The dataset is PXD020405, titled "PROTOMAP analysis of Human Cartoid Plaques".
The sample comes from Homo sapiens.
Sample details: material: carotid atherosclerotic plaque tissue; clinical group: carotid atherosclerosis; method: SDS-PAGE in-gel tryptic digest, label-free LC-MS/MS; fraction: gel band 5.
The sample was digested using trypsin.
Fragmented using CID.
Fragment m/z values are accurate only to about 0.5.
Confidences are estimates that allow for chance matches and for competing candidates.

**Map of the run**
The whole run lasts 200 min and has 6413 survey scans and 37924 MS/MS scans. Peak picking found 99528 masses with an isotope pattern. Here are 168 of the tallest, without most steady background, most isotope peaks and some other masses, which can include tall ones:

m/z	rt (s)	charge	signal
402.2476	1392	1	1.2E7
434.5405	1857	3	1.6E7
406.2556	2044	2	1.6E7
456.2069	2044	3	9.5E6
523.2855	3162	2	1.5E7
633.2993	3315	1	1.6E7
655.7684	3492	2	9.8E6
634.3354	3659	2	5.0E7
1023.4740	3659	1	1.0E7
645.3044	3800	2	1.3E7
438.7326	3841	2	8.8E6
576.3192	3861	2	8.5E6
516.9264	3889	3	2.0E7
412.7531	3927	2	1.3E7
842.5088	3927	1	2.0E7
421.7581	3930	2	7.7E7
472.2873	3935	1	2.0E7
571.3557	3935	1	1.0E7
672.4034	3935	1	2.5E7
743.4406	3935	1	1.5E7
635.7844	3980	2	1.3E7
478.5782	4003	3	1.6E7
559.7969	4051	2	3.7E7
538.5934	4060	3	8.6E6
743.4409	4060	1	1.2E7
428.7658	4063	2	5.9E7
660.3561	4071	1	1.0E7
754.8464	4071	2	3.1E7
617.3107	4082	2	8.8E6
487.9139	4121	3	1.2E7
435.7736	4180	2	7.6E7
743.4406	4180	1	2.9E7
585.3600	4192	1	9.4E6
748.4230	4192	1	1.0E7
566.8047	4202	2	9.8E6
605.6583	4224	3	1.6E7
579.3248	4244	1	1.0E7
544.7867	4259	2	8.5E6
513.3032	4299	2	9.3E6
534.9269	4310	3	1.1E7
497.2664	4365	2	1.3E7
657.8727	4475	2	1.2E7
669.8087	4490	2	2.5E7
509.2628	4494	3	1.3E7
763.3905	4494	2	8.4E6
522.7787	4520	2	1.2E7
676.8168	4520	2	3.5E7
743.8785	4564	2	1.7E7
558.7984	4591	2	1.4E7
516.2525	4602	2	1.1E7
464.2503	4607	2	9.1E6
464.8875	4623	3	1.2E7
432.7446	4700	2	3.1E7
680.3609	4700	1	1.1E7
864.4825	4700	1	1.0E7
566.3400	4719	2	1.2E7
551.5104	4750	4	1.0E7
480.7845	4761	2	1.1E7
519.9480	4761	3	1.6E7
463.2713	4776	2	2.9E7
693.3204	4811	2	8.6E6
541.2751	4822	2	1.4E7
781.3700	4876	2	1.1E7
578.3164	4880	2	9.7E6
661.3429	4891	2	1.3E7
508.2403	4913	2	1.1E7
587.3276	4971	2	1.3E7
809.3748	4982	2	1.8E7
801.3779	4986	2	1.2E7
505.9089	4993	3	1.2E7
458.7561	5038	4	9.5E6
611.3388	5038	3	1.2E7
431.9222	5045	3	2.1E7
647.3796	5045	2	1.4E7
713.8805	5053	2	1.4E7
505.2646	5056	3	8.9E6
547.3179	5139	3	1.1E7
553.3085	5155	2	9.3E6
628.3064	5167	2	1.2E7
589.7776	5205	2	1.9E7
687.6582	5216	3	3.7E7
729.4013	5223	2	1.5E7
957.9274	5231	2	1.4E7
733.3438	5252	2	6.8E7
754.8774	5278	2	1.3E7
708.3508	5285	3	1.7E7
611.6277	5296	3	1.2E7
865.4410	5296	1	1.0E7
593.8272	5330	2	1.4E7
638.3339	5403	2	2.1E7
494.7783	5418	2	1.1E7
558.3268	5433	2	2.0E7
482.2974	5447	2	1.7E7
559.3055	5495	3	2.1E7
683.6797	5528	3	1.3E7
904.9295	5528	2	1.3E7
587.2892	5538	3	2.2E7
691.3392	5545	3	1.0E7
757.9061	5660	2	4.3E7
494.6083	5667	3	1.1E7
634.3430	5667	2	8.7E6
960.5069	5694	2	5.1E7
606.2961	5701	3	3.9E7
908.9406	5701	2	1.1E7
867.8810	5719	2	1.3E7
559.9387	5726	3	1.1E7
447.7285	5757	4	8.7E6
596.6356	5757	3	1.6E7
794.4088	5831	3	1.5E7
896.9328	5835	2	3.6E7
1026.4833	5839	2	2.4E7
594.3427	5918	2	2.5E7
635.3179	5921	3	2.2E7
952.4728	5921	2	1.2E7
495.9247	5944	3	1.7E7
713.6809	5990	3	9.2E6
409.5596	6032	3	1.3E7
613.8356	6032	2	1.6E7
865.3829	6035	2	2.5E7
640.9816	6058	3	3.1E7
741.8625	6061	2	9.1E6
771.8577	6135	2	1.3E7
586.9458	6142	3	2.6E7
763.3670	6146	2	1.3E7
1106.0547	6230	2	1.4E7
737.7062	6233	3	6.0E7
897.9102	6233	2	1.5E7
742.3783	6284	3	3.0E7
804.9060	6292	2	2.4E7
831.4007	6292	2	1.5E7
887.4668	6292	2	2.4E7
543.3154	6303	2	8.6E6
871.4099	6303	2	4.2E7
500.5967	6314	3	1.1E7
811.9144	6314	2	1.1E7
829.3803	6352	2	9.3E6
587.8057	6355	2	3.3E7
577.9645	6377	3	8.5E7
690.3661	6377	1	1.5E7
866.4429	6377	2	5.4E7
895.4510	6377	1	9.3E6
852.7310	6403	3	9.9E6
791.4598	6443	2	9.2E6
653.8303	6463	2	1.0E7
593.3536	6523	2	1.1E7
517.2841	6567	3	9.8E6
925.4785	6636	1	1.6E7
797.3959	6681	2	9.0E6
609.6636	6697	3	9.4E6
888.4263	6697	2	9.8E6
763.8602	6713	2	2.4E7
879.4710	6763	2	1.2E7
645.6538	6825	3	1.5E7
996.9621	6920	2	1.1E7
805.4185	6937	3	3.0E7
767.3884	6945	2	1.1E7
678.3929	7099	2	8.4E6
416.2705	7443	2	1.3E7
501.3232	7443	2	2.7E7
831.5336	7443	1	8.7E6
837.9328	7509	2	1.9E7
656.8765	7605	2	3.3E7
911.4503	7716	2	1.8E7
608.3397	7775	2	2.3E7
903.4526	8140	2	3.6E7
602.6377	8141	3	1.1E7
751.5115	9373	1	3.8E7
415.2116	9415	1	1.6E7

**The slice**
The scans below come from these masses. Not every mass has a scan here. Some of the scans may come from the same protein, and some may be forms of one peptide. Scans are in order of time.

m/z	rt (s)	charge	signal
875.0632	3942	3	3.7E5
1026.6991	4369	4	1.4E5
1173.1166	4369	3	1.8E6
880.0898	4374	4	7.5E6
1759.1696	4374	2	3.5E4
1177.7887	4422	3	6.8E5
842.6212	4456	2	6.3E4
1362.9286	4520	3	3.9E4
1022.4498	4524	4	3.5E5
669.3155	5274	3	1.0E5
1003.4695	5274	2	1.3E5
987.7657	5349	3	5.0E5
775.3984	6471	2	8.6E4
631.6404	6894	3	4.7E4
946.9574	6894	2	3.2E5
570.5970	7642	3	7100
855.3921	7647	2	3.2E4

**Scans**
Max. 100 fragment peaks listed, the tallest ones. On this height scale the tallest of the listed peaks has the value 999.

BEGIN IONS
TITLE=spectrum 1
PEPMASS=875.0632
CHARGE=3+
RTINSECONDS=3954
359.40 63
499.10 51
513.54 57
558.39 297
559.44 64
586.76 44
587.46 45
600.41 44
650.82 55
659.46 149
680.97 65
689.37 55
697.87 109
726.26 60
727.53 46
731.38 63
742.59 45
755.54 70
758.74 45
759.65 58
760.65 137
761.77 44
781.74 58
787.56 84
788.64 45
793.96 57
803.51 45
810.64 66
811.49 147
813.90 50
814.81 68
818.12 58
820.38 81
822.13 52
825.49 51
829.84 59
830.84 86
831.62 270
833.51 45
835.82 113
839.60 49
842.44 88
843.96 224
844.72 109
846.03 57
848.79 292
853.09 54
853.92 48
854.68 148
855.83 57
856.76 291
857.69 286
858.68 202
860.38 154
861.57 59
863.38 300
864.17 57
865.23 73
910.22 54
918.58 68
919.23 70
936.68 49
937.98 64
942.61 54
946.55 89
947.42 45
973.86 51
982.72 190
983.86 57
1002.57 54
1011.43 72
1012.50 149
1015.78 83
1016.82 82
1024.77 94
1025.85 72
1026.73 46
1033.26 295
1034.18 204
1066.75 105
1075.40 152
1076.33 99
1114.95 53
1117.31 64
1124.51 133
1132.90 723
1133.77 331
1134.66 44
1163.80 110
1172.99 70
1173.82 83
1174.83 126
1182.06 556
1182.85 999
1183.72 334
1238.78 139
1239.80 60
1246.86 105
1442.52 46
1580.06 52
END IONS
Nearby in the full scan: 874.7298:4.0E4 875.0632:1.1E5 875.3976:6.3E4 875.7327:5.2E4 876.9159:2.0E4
Labelled peaks: {"558.39": "y5", "659.46": "y6", "787.56": "y7", "650.82": "y11^2", "833.51": "y14^2", "946.55": "y16^2", "1075.40": "y18^2", "1132.90": "y19^2", "359.40": "b3", "731.38": "b6", "860.38": "b7", "854.68": "b14^2", "918.58": "b15^2", "982.72": "b16^2", "1033.26": "b17^2", "1117.31": "b19^2", "1238.78": "b21^2", "842.44": "b7-H2O", "559.44": "y5 isotope", "788.64": "y7 isotope", "861.57": "b7 isotope"}
Top hit: MQVDQEEPHVEEQQQQTPAENK with an M+1 precursor
Confidence: 30%
Other possibilities: MQVDQEEPHVEEQQ(+0.98)QQTPAENK (20%); MQVDQEEPHVEEQ(+0.98)QQQTPAENK (15%); MQVDQEEPHVEEQQQ(+0.98)QTPAENK (10%); anything else (25%)
From: Heat shock 70 kDa protein 4 (HSPA4, P34932), if the peptide is right

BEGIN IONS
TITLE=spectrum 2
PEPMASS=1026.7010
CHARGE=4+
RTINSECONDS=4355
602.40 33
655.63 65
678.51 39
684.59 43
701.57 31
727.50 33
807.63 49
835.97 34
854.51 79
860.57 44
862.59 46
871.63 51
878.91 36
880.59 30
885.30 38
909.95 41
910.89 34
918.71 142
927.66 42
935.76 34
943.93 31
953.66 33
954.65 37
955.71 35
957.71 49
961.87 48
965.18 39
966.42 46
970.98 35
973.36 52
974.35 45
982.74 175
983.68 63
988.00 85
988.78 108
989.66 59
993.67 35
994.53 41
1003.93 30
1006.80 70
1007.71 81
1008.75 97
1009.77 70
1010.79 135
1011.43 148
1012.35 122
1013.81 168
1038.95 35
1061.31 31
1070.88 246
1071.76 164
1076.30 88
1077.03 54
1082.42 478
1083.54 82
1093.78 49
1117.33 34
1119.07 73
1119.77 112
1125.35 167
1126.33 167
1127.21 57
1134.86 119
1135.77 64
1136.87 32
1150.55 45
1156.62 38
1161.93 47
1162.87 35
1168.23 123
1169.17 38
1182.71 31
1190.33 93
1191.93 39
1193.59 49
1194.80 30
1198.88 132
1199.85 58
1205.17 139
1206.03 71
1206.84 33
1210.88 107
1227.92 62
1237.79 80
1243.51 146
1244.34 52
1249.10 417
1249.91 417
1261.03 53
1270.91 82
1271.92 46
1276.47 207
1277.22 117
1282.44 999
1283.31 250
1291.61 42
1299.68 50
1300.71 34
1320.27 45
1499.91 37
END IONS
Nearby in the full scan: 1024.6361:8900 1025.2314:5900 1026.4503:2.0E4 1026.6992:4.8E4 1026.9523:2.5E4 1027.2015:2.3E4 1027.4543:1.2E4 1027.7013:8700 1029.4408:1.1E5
Labelled peaks: {"1299.68": "y12", "1070.88": "y20^2", "1134.86": "y21^2", "1198.88": "y22^2", "1168.23": "y31^3", "1210.88": "y32^3", "1249.10": "y33^3", "602.40": "b5", "1193.59": "b10", "918.71": "b15^2", "982.74": "b16^2", "1007.71": "b26^3", "1300.71": "y12 isotope"}
Top hit: MQVDQEEPHVEEQQQQTPAENKAESEEM(+15.99)ETSQAGSK with an M+1 precursor
Confidence: 70%
Other possibilities: MQVDQEEPHVEEQQQQTPAEN(+0.98)KAESEEM(+15.99)ETSQAGSK (5%); anything else (25%)
From: Heat shock 70 kDa protein 4 (HSPA4, P34932), if the peptide is right

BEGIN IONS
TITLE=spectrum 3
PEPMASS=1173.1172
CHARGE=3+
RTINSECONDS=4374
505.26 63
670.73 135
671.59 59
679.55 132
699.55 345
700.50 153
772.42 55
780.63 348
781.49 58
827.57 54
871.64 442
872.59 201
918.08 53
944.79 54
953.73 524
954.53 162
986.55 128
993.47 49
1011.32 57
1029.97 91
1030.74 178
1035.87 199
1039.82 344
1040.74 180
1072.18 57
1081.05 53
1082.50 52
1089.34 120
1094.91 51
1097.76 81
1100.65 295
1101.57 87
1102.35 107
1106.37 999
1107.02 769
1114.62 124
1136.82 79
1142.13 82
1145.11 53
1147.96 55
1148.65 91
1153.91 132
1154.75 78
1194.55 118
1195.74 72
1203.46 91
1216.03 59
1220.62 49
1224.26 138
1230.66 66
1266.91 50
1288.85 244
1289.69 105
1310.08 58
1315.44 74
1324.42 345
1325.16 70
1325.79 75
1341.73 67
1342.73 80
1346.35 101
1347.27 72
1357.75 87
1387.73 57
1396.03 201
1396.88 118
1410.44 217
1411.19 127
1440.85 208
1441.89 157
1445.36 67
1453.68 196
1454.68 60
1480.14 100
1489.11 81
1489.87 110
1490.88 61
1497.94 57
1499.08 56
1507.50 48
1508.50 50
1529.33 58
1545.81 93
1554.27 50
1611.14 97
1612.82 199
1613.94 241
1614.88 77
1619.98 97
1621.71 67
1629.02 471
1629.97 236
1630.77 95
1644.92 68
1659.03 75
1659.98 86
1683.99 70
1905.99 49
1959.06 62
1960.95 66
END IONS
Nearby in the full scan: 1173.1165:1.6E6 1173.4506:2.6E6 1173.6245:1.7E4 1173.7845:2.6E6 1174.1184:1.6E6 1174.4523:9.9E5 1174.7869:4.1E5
Labelled peaks: {"505.26": "y4", "699.55": "y6", "871.64": "y8", "986.55": "y9", "1114.62": "y10", "1357.75": "y12", "679.55": "y12^2", "780.63": "y14^2", "918.08": "y16^2", "1905.99": "y17", "953.73": "y17^2", "1011.32": "y18^2", "1039.82": "y19^2", "1089.34": "y20^2", "1288.85": "y23^2", "1346.35": "y24^2", "1396.03": "y25^2", "1035.87": "y28^3", "1659.03": "y30^2", "1106.37": "y30^3", "827.57": "b8", "1194.55": "b11", "1341.73": "b12", "1440.85": "b13", "1497.94": "b14", "1612.82": "b15", "1683.99": "b16", "1959.06": "b18", "1081.05": "b20^2", "1145.11": "b21^2", "1266.91": "b23^2", "1324.42": "b24^2", "1410.44": "b26^2", "1507.50": "b28^2", "1629.02": "b30^2", "1030.74": "y19-H2O^2", "1072.18": "b20-H2O^2", "1619.98": "b30-H2O^2", "700.50": "y6 isotope", "872.59": "y8 isotope", "1195.74": "b11 isotope", "1441.89": "b13 isotope", "1499.08": "b14 isotope", "1613.94": "b15 isotope"}
Top hit: SNPDQADVDHDFVGDAC(+57.02)DSDQDQDGDGHQDSR
Confidence: 99%
Other possibilities: -
From: Cartilage oligomeric matrix protein (COMP, P49747)

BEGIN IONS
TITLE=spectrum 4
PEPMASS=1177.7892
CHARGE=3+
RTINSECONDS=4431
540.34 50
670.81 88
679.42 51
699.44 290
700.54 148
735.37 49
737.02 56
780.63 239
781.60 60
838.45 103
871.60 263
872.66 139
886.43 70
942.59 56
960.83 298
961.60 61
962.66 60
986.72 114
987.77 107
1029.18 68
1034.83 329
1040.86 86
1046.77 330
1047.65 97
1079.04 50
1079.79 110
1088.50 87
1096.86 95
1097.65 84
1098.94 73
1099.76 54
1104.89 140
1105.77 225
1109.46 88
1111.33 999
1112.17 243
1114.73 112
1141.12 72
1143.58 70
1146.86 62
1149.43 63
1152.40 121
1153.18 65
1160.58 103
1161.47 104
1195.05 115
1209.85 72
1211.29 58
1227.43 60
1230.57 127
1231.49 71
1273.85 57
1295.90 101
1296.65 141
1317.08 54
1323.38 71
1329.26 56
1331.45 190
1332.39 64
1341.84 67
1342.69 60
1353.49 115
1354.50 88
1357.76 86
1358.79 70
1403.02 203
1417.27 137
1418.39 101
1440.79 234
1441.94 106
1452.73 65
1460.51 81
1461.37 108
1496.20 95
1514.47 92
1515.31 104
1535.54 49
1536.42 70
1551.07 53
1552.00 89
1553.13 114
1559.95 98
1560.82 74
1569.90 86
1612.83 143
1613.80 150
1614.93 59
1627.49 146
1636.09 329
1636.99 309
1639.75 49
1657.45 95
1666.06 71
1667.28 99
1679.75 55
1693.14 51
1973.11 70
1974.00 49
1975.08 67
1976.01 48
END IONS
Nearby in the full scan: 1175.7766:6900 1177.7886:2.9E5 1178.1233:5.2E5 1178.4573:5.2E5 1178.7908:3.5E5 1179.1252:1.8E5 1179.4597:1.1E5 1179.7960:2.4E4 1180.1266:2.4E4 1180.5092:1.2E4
Compared with scan 3, this peptide measures about 14.02 Da heavier. Shared peaks include scan 3's b12, b13, b15, y6, y8, y9, y10 and y12. Shifted by that mass, divided by the ion's charge: that scan's b21^2 to 1152.40, b23^2 to 1273.85, b24^2 to 1331.45, b26^2 to 1417.27, b28^2 to 1514.47.
Labelled peaks: {"699.44": "y6", "871.60": "y8", "986.72": "y9", "1114.73": "y10", "1357.76": "y12", "737.02": "y13^2", "960.83": "y17^2", "1046.77": "y19^2", "1227.43": "y22^2", "1295.90": "y23^2", "1353.49": "y24^2", "1403.02": "y25^2", "1460.51": "y26^2", "942.59": "b9", "540.34": "b10^2", "1341.84": "b12", "1440.79": "b13", "1612.83": "b15", "1152.40": "b21^2", "1209.85": "b22^2", "1273.85": "b23^2", "1331.45": "b24^2", "1417.27": "b26^2", "1514.47": "b28^2", "1636.09": "b30^2", "1559.95": "y28^2 or y14", "700.54": "y6 isotope", "872.66": "y8 isotope", "1342.69": "b12 isotope", "1358.79": "y12 isotope", "1441.94": "b13 isotope", "1613.80": "b15 isotope"}
Top hit: SNPDQADVDHDFVGDAC(+71.04)DSDQDQDGDGHQDSR
Confidence: 70%
Other possibilities: anything else (30%)
From: Cartilage oligomeric matrix protein (COMP, P49747), if the peptide is right

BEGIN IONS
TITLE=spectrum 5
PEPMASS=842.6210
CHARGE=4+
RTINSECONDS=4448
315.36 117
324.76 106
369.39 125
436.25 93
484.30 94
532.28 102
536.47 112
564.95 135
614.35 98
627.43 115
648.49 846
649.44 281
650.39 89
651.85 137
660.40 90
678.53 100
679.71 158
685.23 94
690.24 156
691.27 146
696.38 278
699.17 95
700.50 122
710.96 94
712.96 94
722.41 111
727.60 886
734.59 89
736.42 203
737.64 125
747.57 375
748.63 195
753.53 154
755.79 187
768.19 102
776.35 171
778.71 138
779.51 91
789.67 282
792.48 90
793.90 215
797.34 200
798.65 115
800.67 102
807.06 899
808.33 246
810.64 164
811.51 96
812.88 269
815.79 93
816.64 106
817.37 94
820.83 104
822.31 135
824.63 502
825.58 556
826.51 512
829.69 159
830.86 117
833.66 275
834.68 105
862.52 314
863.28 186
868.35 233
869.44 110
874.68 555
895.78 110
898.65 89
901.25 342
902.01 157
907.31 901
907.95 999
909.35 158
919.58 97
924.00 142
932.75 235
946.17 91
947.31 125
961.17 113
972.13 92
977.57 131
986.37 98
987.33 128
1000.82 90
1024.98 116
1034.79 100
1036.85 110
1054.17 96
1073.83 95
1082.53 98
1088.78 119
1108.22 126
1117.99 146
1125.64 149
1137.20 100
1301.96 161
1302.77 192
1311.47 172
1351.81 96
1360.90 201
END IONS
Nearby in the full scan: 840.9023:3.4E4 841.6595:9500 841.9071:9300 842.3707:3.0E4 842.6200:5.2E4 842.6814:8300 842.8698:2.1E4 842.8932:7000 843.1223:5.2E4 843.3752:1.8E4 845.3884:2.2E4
Labelled peaks: {"648.49": "y6", "747.57": "y7", "919.58": "y9", "614.35": "b6", "824.63": "b17^2", "924.00": "b19^2", "907.31": "b9-H2O", "649.44": "y6 isotope", "748.63": "y7 isotope"}
Top hit: NAEQNGPVDGQGDNPGPQAAEQGTDTAVPSDSDK with an M+1 precursor
Confidence: 20%
Other possibilities: NAEQN(+0.98)GPVDGQGDNPGPQAAEQGTDTAVPSDSDK (15%); NAEQNGPVDGQGDN(+0.98)PGPQAAEQGTDTAVPSDSDK (15%); NAEQNGPVDGQGDNPGPQAAEQ(+0.98)GTDTAVPSDSDK (10%); anything else (40%)
From: Heat shock 70 kDa protein 4 (HSPA4, P34932), if the peptide is right

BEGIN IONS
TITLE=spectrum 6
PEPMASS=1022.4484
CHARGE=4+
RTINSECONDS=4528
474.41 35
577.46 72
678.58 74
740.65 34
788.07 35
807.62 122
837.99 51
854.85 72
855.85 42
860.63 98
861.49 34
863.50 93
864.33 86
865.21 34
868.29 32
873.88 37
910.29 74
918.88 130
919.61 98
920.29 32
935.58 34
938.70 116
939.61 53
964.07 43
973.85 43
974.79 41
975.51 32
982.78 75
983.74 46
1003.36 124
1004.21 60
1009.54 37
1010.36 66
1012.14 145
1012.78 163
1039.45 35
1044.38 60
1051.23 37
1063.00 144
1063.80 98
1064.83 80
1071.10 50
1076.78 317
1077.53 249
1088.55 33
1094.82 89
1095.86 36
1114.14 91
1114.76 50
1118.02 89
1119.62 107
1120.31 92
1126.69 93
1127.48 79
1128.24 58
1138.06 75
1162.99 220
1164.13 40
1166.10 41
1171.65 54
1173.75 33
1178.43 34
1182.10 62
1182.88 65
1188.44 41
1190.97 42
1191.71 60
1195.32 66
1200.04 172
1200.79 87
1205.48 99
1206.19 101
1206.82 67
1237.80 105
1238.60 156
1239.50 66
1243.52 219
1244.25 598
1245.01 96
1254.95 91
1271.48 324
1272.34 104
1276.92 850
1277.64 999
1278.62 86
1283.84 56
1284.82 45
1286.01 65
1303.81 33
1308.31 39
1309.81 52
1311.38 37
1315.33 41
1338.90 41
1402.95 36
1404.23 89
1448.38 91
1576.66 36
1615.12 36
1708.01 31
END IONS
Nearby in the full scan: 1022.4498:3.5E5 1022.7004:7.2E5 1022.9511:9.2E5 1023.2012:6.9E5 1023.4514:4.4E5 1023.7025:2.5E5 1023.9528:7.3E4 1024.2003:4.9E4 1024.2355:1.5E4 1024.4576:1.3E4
Labelled peaks: {"577.46": "y6", "678.58": "y7", "807.62": "y8", "938.70": "y9", "1283.84": "y12", "1012.14": "y19^2", "1126.69": "y21^2", "1190.97": "y22^2", "1254.95": "y23^2", "1162.99": "y31^3", "1205.48": "y32^3", "1276.92": "y34^3", "474.41": "b4", "860.63": "b7", "918.88": "b15^2", "1238.60": "b21^2", "1402.95": "b24^2", "1003.36": "y19-H2O^2", "1077.53": "b9-NH3", "1076.78": "y29^3 or b9-H2O", "861.49": "b7 isotope", "1284.82": "y12 isotope"}
Top hit: MQVDQEEPHVEEQQQQTPAENKAESEEMETSQAGSK
Confidence: 99%
Other possibilities: -
From: Heat shock 70 kDa protein 4 (HSPA4, P34932)

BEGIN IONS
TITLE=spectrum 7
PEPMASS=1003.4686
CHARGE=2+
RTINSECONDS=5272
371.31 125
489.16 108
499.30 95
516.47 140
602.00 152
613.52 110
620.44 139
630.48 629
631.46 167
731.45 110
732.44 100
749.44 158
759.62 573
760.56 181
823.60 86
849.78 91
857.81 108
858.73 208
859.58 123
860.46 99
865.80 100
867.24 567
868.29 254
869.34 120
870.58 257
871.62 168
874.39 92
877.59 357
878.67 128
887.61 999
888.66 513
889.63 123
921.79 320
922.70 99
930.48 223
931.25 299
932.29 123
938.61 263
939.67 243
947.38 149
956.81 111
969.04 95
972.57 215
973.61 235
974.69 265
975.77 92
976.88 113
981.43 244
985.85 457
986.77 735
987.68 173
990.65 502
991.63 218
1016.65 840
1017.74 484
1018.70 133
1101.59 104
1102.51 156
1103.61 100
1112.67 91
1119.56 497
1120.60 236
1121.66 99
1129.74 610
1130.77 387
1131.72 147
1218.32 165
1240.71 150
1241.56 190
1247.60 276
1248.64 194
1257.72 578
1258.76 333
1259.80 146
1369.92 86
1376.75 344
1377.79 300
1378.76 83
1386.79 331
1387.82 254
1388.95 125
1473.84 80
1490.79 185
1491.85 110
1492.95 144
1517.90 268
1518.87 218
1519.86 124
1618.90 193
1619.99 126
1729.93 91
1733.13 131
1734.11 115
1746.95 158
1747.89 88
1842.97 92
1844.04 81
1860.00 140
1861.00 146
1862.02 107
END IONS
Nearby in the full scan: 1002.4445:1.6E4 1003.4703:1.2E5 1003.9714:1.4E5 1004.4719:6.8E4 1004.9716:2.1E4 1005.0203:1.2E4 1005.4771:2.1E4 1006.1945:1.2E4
Labelled peaks: {"516.47": "y4", "630.48": "y5", "887.61": "y7", "1016.65": "y8", "1129.74": "y9", "1257.72": "y10", "1386.79": "y11", "1517.90": "y12", "823.60": "y13^2", "867.24": "y14^2", "620.44": "b5", "749.44": "b6", "877.59": "b7", "990.65": "b8", "1119.56": "b9", "1247.60": "b10", "1376.75": "b11", "1490.79": "b12", "1618.90": "b13", "1746.95": "b14", "1860.00": "b15", "870.58": "y7-NH3", "1112.67": "y9-NH3", "1240.71": "y10-NH3", "731.45": "b6-H2O", "972.57": "b8-H2O", "973.61": "b8-NH3", "1101.59": "b9-H2O", "1102.51": "b9-NH3", "1729.93": "b14-NH3", "1842.97": "b15-NH3", "759.62": "y6 or y12^2", "631.46": "y5 isotope", "871.62": "y7-NH3 isotope", "878.67": "b7 isotope", "888.66": "y7 isotope", "991.63": "b8 isotope", "1017.74": "y8 isotope", "1103.61": "b9-NH3 isotope", "1120.60": "b9 isotope", "1130.77": "y9 isotope", "1248.64": "b10 isotope", "1258.76": "y10 isotope", "1377.79": "b11 isotope", "1387.82": "y11 isotope", "1491.85": "b12 isotope", "1518.87": "y12 isotope", "1619.99": "b13 isotope", "1747.89": "b14 isotope", "1844.04": "b15-NH3 isotope", "1861.00": "b15 isotope"}
Top hit: LC(+57.02)SQMEQLEQENQQLK
Confidence: 99%
Other possibilities: -
From: GRIP1-associated protein 1 (GRIPAP1, Q4V328)

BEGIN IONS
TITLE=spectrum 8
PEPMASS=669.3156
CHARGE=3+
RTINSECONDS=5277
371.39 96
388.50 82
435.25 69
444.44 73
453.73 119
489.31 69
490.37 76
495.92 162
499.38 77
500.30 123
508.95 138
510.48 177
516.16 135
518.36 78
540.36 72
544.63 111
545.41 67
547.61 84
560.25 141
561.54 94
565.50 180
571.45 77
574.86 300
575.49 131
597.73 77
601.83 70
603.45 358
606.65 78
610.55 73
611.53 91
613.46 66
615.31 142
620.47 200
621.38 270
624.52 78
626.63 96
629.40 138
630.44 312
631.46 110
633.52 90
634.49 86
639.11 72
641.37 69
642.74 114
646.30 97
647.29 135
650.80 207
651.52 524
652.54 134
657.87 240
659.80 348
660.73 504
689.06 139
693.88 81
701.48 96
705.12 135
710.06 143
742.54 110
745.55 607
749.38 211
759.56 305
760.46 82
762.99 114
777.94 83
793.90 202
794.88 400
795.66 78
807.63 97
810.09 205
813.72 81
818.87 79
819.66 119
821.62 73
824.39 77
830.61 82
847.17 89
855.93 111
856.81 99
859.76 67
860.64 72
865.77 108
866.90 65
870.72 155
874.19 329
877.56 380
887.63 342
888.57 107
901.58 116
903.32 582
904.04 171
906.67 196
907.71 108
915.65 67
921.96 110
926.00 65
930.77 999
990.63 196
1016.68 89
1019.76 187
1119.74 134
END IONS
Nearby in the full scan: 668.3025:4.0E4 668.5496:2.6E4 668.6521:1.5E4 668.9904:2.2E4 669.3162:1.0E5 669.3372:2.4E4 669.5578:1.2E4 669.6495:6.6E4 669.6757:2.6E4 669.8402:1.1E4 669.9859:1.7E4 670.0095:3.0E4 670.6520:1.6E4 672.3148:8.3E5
Same neutral mass as scan 7, in a different charge state and at about the same time. The peaks in common include that scan's b5, b6, b7, b8, b9, y5, y7 and y8.
Labelled peaks: {"388.50": "y3", "630.44": "y5", "759.56": "y6", "887.63": "y7", "444.44": "y7^2", "1016.68": "y8", "508.95": "y8^2", "565.50": "y9^2", "629.40": "y10^2", "489.31": "b4", "620.47": "b5", "749.38": "b6", "877.56": "b7", "990.63": "b8", "495.92": "b8^2", "1119.74": "b9", "624.52": "b10^2", "689.06": "b11^2", "810.09": "b13^2", "874.19": "b14^2", "930.77": "b15^2", "613.46": "y5-NH3", "742.54": "y6-NH3", "631.46": "y5 isotope", "760.46": "y6 isotope", "888.57": "y7 isotope"}
Top hit: LC(+57.02)SQMEQLEQENQQLK
Confidence: 99%
Other possibilities: -
From: GRIP1-associated protein 1 (GRIPAP1, Q4V328)

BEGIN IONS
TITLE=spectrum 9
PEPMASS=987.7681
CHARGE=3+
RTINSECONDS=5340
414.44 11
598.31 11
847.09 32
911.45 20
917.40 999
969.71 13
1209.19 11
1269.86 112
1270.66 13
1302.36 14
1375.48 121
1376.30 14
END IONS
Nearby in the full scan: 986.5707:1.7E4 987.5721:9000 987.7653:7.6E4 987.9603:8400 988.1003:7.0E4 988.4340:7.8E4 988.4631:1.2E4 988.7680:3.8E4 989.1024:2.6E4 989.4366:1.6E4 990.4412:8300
Labelled peaks: nothing assigned
Top hit: no confident match

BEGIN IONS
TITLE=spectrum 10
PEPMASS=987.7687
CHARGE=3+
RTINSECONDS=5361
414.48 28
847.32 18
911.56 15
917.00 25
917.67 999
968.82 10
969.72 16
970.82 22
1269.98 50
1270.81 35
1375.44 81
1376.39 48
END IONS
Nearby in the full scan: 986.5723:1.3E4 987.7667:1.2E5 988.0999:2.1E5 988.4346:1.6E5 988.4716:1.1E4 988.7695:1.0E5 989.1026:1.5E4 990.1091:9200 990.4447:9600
Labelled peaks: nothing assigned
Top hit: unassigned

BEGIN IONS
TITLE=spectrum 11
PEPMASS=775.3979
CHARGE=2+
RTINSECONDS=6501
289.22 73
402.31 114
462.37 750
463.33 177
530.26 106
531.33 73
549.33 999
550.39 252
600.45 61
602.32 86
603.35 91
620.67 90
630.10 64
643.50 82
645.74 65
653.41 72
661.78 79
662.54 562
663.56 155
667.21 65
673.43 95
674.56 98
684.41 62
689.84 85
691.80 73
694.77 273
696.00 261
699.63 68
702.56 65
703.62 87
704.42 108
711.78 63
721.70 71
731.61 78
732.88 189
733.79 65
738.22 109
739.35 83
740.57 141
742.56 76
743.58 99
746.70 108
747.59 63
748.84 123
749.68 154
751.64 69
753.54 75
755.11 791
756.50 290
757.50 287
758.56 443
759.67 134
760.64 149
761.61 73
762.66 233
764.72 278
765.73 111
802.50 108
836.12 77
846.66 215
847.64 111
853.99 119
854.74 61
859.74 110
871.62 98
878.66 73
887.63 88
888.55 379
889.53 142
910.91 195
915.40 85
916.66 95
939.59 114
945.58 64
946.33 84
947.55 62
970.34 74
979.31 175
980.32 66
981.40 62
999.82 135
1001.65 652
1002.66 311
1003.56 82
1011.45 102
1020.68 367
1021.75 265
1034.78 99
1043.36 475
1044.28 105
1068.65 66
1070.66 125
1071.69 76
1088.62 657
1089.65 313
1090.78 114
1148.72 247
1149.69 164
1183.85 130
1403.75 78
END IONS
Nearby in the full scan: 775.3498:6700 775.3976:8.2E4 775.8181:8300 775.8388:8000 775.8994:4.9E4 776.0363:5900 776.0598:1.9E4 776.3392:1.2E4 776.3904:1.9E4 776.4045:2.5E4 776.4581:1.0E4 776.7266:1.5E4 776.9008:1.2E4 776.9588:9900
Labelled peaks: {"462.37": "y4", "549.33": "y5", "662.54": "y6", "846.66": "y8", "1020.68": "y9", "1148.72": "y10", "667.21": "y12^2", "289.22": "b3", "402.31": "b4", "530.26": "b5", "704.42": "b6", "888.55": "b8", "1001.65": "b9", "1088.62": "b10", "1403.75": "b13", "758.56": "y7-NH3", "1070.66": "b10-H2O", "463.33": "y4 isotope", "550.39": "y5 isotope", "663.56": "y6 isotope", "759.67": "y7-NH3 isotope", "847.64": "y8 isotope", "889.53": "b8 isotope", "1002.66": "b9 isotope", "1021.75": "y9 isotope", "1089.65": "b10 isotope", "1149.69": "y10 isotope"}
Top hit: GC(+57.02)ALQC(+71.04)AILSPAFK
Confidence: 75%
Other possibilities: anything else (25%)
From: Heat shock 70 kDa protein 4 (HSPA4, P34932) (or a close relative), if the peptide is right

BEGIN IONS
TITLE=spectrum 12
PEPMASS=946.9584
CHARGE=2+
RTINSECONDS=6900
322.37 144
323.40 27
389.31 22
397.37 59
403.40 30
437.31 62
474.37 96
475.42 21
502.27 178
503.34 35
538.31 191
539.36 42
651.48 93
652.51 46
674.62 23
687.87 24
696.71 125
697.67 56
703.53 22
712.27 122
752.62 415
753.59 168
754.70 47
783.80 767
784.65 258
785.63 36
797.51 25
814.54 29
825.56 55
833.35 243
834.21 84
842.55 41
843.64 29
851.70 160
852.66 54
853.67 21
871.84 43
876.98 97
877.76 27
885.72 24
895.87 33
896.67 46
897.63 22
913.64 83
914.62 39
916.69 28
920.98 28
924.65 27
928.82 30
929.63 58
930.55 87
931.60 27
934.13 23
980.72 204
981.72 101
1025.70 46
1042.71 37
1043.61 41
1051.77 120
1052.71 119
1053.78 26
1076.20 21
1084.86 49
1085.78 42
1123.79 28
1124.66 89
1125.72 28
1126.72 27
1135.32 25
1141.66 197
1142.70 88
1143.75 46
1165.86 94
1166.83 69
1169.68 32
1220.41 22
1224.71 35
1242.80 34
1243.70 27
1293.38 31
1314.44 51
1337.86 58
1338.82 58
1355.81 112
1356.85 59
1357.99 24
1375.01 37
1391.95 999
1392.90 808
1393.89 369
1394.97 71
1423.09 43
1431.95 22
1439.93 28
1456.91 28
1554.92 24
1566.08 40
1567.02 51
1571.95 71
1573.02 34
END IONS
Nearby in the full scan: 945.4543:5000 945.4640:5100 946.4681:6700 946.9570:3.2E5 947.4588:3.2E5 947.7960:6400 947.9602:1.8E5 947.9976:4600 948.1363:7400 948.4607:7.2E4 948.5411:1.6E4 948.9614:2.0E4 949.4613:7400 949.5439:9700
Labelled peaks: {"322.37": "y2", "437.31": "y3", "538.31": "y4", "651.48": "y5", "752.62": "y6", "851.70": "y7", "980.72": "y8", "1051.77": "y9", "1165.86": "y10", "1391.95": "y12", "696.71": "y12^2", "783.80": "y13^2", "833.35": "y14^2", "502.27": "b4", "842.55": "b7", "913.64": "b8", "1042.71": "b9", "1141.66": "b10", "1242.80": "b11", "1355.81": "b12", "1456.91": "b13", "1571.95": "b14", "825.56": "b7-NH3", "1025.70": "b9-NH3", "1123.79": "b10-H2O", "1124.66": "b10-NH3", "1224.71": "b11-H2O", "1337.86": "b12-H2O", "1338.82": "b12-NH3", "1439.93": "b13-NH3", "1554.92": "b14-NH3", "474.37": "a4", "814.54": "a7", "503.34": "b4 isotope", "539.36": "y4 isotope", "652.51": "y5 isotope", "753.59": "y6 isotope", "852.66": "y7 isotope", "914.62": "b8 isotope", "981.72": "y8 isotope", "1125.72": "b10-NH3 isotope", "1142.70": "b10 isotope", "1166.83": "y10 isotope", "1243.70": "b11 isotope", "1356.85": "b12 isotope", "1392.90": "y12 isotope", "1573.02": "b14 isotope"}
Top hit: IDVC(+71.04)PENAEVTLTDFR
Confidence: 90%
Other possibilities: -
From: Cartilage oligomeric matrix protein (COMP, P49747) (or a close relative)

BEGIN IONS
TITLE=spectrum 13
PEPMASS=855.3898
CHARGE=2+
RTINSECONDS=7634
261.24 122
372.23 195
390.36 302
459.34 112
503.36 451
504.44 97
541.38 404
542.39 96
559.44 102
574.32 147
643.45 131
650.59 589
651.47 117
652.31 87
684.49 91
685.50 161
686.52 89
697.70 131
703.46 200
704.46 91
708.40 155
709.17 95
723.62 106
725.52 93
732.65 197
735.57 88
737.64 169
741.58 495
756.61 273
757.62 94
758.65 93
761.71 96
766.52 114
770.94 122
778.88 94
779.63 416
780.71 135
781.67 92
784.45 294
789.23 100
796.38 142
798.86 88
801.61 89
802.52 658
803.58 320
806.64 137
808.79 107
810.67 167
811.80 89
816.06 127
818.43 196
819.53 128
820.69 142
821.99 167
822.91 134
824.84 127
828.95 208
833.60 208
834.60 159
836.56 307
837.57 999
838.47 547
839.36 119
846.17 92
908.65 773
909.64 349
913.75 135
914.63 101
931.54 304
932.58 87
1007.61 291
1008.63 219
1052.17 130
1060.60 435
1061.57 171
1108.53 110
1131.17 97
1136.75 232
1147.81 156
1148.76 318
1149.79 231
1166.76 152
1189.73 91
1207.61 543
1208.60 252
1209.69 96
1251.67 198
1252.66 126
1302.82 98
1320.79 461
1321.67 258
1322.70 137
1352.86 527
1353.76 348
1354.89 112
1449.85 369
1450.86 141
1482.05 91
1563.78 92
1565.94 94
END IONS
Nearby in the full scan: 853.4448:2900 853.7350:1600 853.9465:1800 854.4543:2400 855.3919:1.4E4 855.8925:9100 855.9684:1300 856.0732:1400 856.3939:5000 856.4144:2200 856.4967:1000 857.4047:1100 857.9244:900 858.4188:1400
Labelled peaks: {"261.24": "y2", "390.36": "y3", "503.36": "y4", "650.59": "y5", "779.63": "y6", "908.65": "y7", "1007.61": "y8", "1136.75": "y9", "1251.67": "y10", "1352.86": "y11", "741.58": "y12^2", "459.34": "b4", "574.32": "b5", "703.46": "b6", "802.52": "b7", "931.54": "b8", "1060.60": "b9", "1207.61": "b10", "1320.79": "b11", "1449.85": "b12", "1563.78": "b13", "685.50": "b6-H2O", "784.45": "b7-H2O", "1189.73": "b10-H2O", "1302.82": "b11-H2O", "504.44": "y4 isotope", "651.47": "y5 isotope", "686.52": "b6-H2O isotope", "704.46": "b6 isotope", "780.71": "y6 isotope", "803.58": "b7 isotope", "909.64": "y7 isotope", "932.58": "b8 isotope", "1008.63": "y8 isotope", "1061.57": "b9 isotope", "1208.60": "b10 isotope", "1252.66": "y10 isotope", "1321.67": "b11 isotope", "1353.76": "y11 isotope", "1450.86": "b12 isotope"}
Top hit: DLETDEVEEFLENK
Confidence: 99%
Other possibilities: -
From: Transcription regulator protein BACH1 (BACH1, O14867)

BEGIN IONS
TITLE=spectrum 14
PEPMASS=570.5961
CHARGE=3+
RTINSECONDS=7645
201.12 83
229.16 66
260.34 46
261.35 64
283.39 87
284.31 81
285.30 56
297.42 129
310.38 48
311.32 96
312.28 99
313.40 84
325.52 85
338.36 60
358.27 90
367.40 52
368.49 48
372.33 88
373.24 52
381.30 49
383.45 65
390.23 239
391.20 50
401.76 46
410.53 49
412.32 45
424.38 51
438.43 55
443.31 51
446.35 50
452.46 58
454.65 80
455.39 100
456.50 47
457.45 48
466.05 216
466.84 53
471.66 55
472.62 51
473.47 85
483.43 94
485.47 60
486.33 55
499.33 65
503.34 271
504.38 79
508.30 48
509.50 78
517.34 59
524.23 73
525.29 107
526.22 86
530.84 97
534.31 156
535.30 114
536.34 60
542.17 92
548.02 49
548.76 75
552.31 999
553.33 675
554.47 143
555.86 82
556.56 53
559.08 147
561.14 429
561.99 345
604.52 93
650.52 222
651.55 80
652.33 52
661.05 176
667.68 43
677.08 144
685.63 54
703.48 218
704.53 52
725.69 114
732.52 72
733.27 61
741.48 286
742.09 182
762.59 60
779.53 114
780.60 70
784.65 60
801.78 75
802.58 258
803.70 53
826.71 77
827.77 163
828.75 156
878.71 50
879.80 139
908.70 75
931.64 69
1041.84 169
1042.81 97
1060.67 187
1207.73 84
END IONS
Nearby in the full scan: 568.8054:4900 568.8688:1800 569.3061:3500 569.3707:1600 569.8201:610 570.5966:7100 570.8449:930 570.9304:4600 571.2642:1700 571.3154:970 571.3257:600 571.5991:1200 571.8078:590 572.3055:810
The same neutral mass as scan 13, at another charge and at about the same time. The peaks in common include that scan's b10, y2, y3, y4, y5, y6, y7 and y12^2.
Labelled peaks: {"261.35": "y2", "390.23": "y3", "503.34": "y4", "650.52": "y5", "779.53": "y6", "908.70": "y7", "677.08": "y11^2", "741.48": "y12^2", "229.16": "b2", "358.27": "b3", "703.48": "b6", "802.58": "b7", "931.64": "b8", "1060.67": "b9", "530.84": "b9^2", "1207.73": "b10", "604.52": "b10^2", "661.05": "b11^2", "725.69": "b12^2", "372.33": "y3-H2O", "485.47": "y4-H2O", "391.20": "y3 isotope", "651.55": "y5 isotope", "704.53": "b6 isotope", "780.60": "y6 isotope", "803.70": "b7 isotope"}
Top hit: DLETDEVEEFLENK
Confidence: 99%
Other possibilities: -
From: Transcription regulator protein BACH1 (BACH1, O14867)

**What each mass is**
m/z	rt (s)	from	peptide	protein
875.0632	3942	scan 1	MQVDQEEPHVEEQQQQTPAENK with an M+1 precursor (only a guess)	HSPA4, if the peptide is right
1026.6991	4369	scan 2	MQVDQEEPHVEEQQQQTPAENKAESEEM(+15.99)ETSQAGSK with an M+1 precursor (uncertain)	HSPA4, if the peptide is right
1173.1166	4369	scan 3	SNPDQADVDHDFVGDAC(+57.02)DSDQDQDGDGHQDSR	COMP
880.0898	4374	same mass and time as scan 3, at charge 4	SNPDQADVDHDFVGDAC(+57.02)DSDQDQDGDGHQDSR	COMP
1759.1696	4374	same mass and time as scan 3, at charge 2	SNPDQADVDHDFVGDAC(+57.02)DSDQDQDGDGHQDSR	COMP
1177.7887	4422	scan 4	SNPDQADVDHDFVGDAC(+71.04)DSDQDQDGDGHQDSR (uncertain)	COMP, if the peptide is right
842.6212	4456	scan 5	NAEQNGPVDGQGDNPGPQAAEQGTDTAVPSDSDK with an M+1 precursor (only a guess)	HSPA4, if the peptide is right
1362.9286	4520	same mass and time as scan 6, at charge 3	MQVDQEEPHVEEQQQQTPAENKAESEEMETSQAGSK	HSPA4
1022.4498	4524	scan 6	MQVDQEEPHVEEQQQQTPAENKAESEEMETSQAGSK	HSPA4
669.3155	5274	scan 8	LC(+57.02)SQMEQLEQENQQLK	GRIPAP1
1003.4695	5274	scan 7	LC(+57.02)SQMEQLEQENQQLK	GRIPAP1
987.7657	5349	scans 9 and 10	unlabelled	-
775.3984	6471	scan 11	GC(+57.02)ALQC(+71.04)AILSPAFK (uncertain)	HSPA4 (or a close relative), if the peptide is right
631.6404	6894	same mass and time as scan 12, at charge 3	IDVC(+71.04)PENAEVTLTDFR	COMP (or a close relative)
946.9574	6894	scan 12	IDVC(+71.04)PENAEVTLTDFR	COMP (or a close relative)
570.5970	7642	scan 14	DLETDEVEEFLENK	BACH1
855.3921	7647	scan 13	DLETDEVEEFLENK	BACH1

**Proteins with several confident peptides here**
- Scans 3 and 12: 2 peptides of Cartilage oligomeric matrix protein (COMP, P49747). These scans cover residues 414-445 and 517-532 of its 757 residues. 1 of the peptides could also come from a close relative. Scan 4 may belong here too.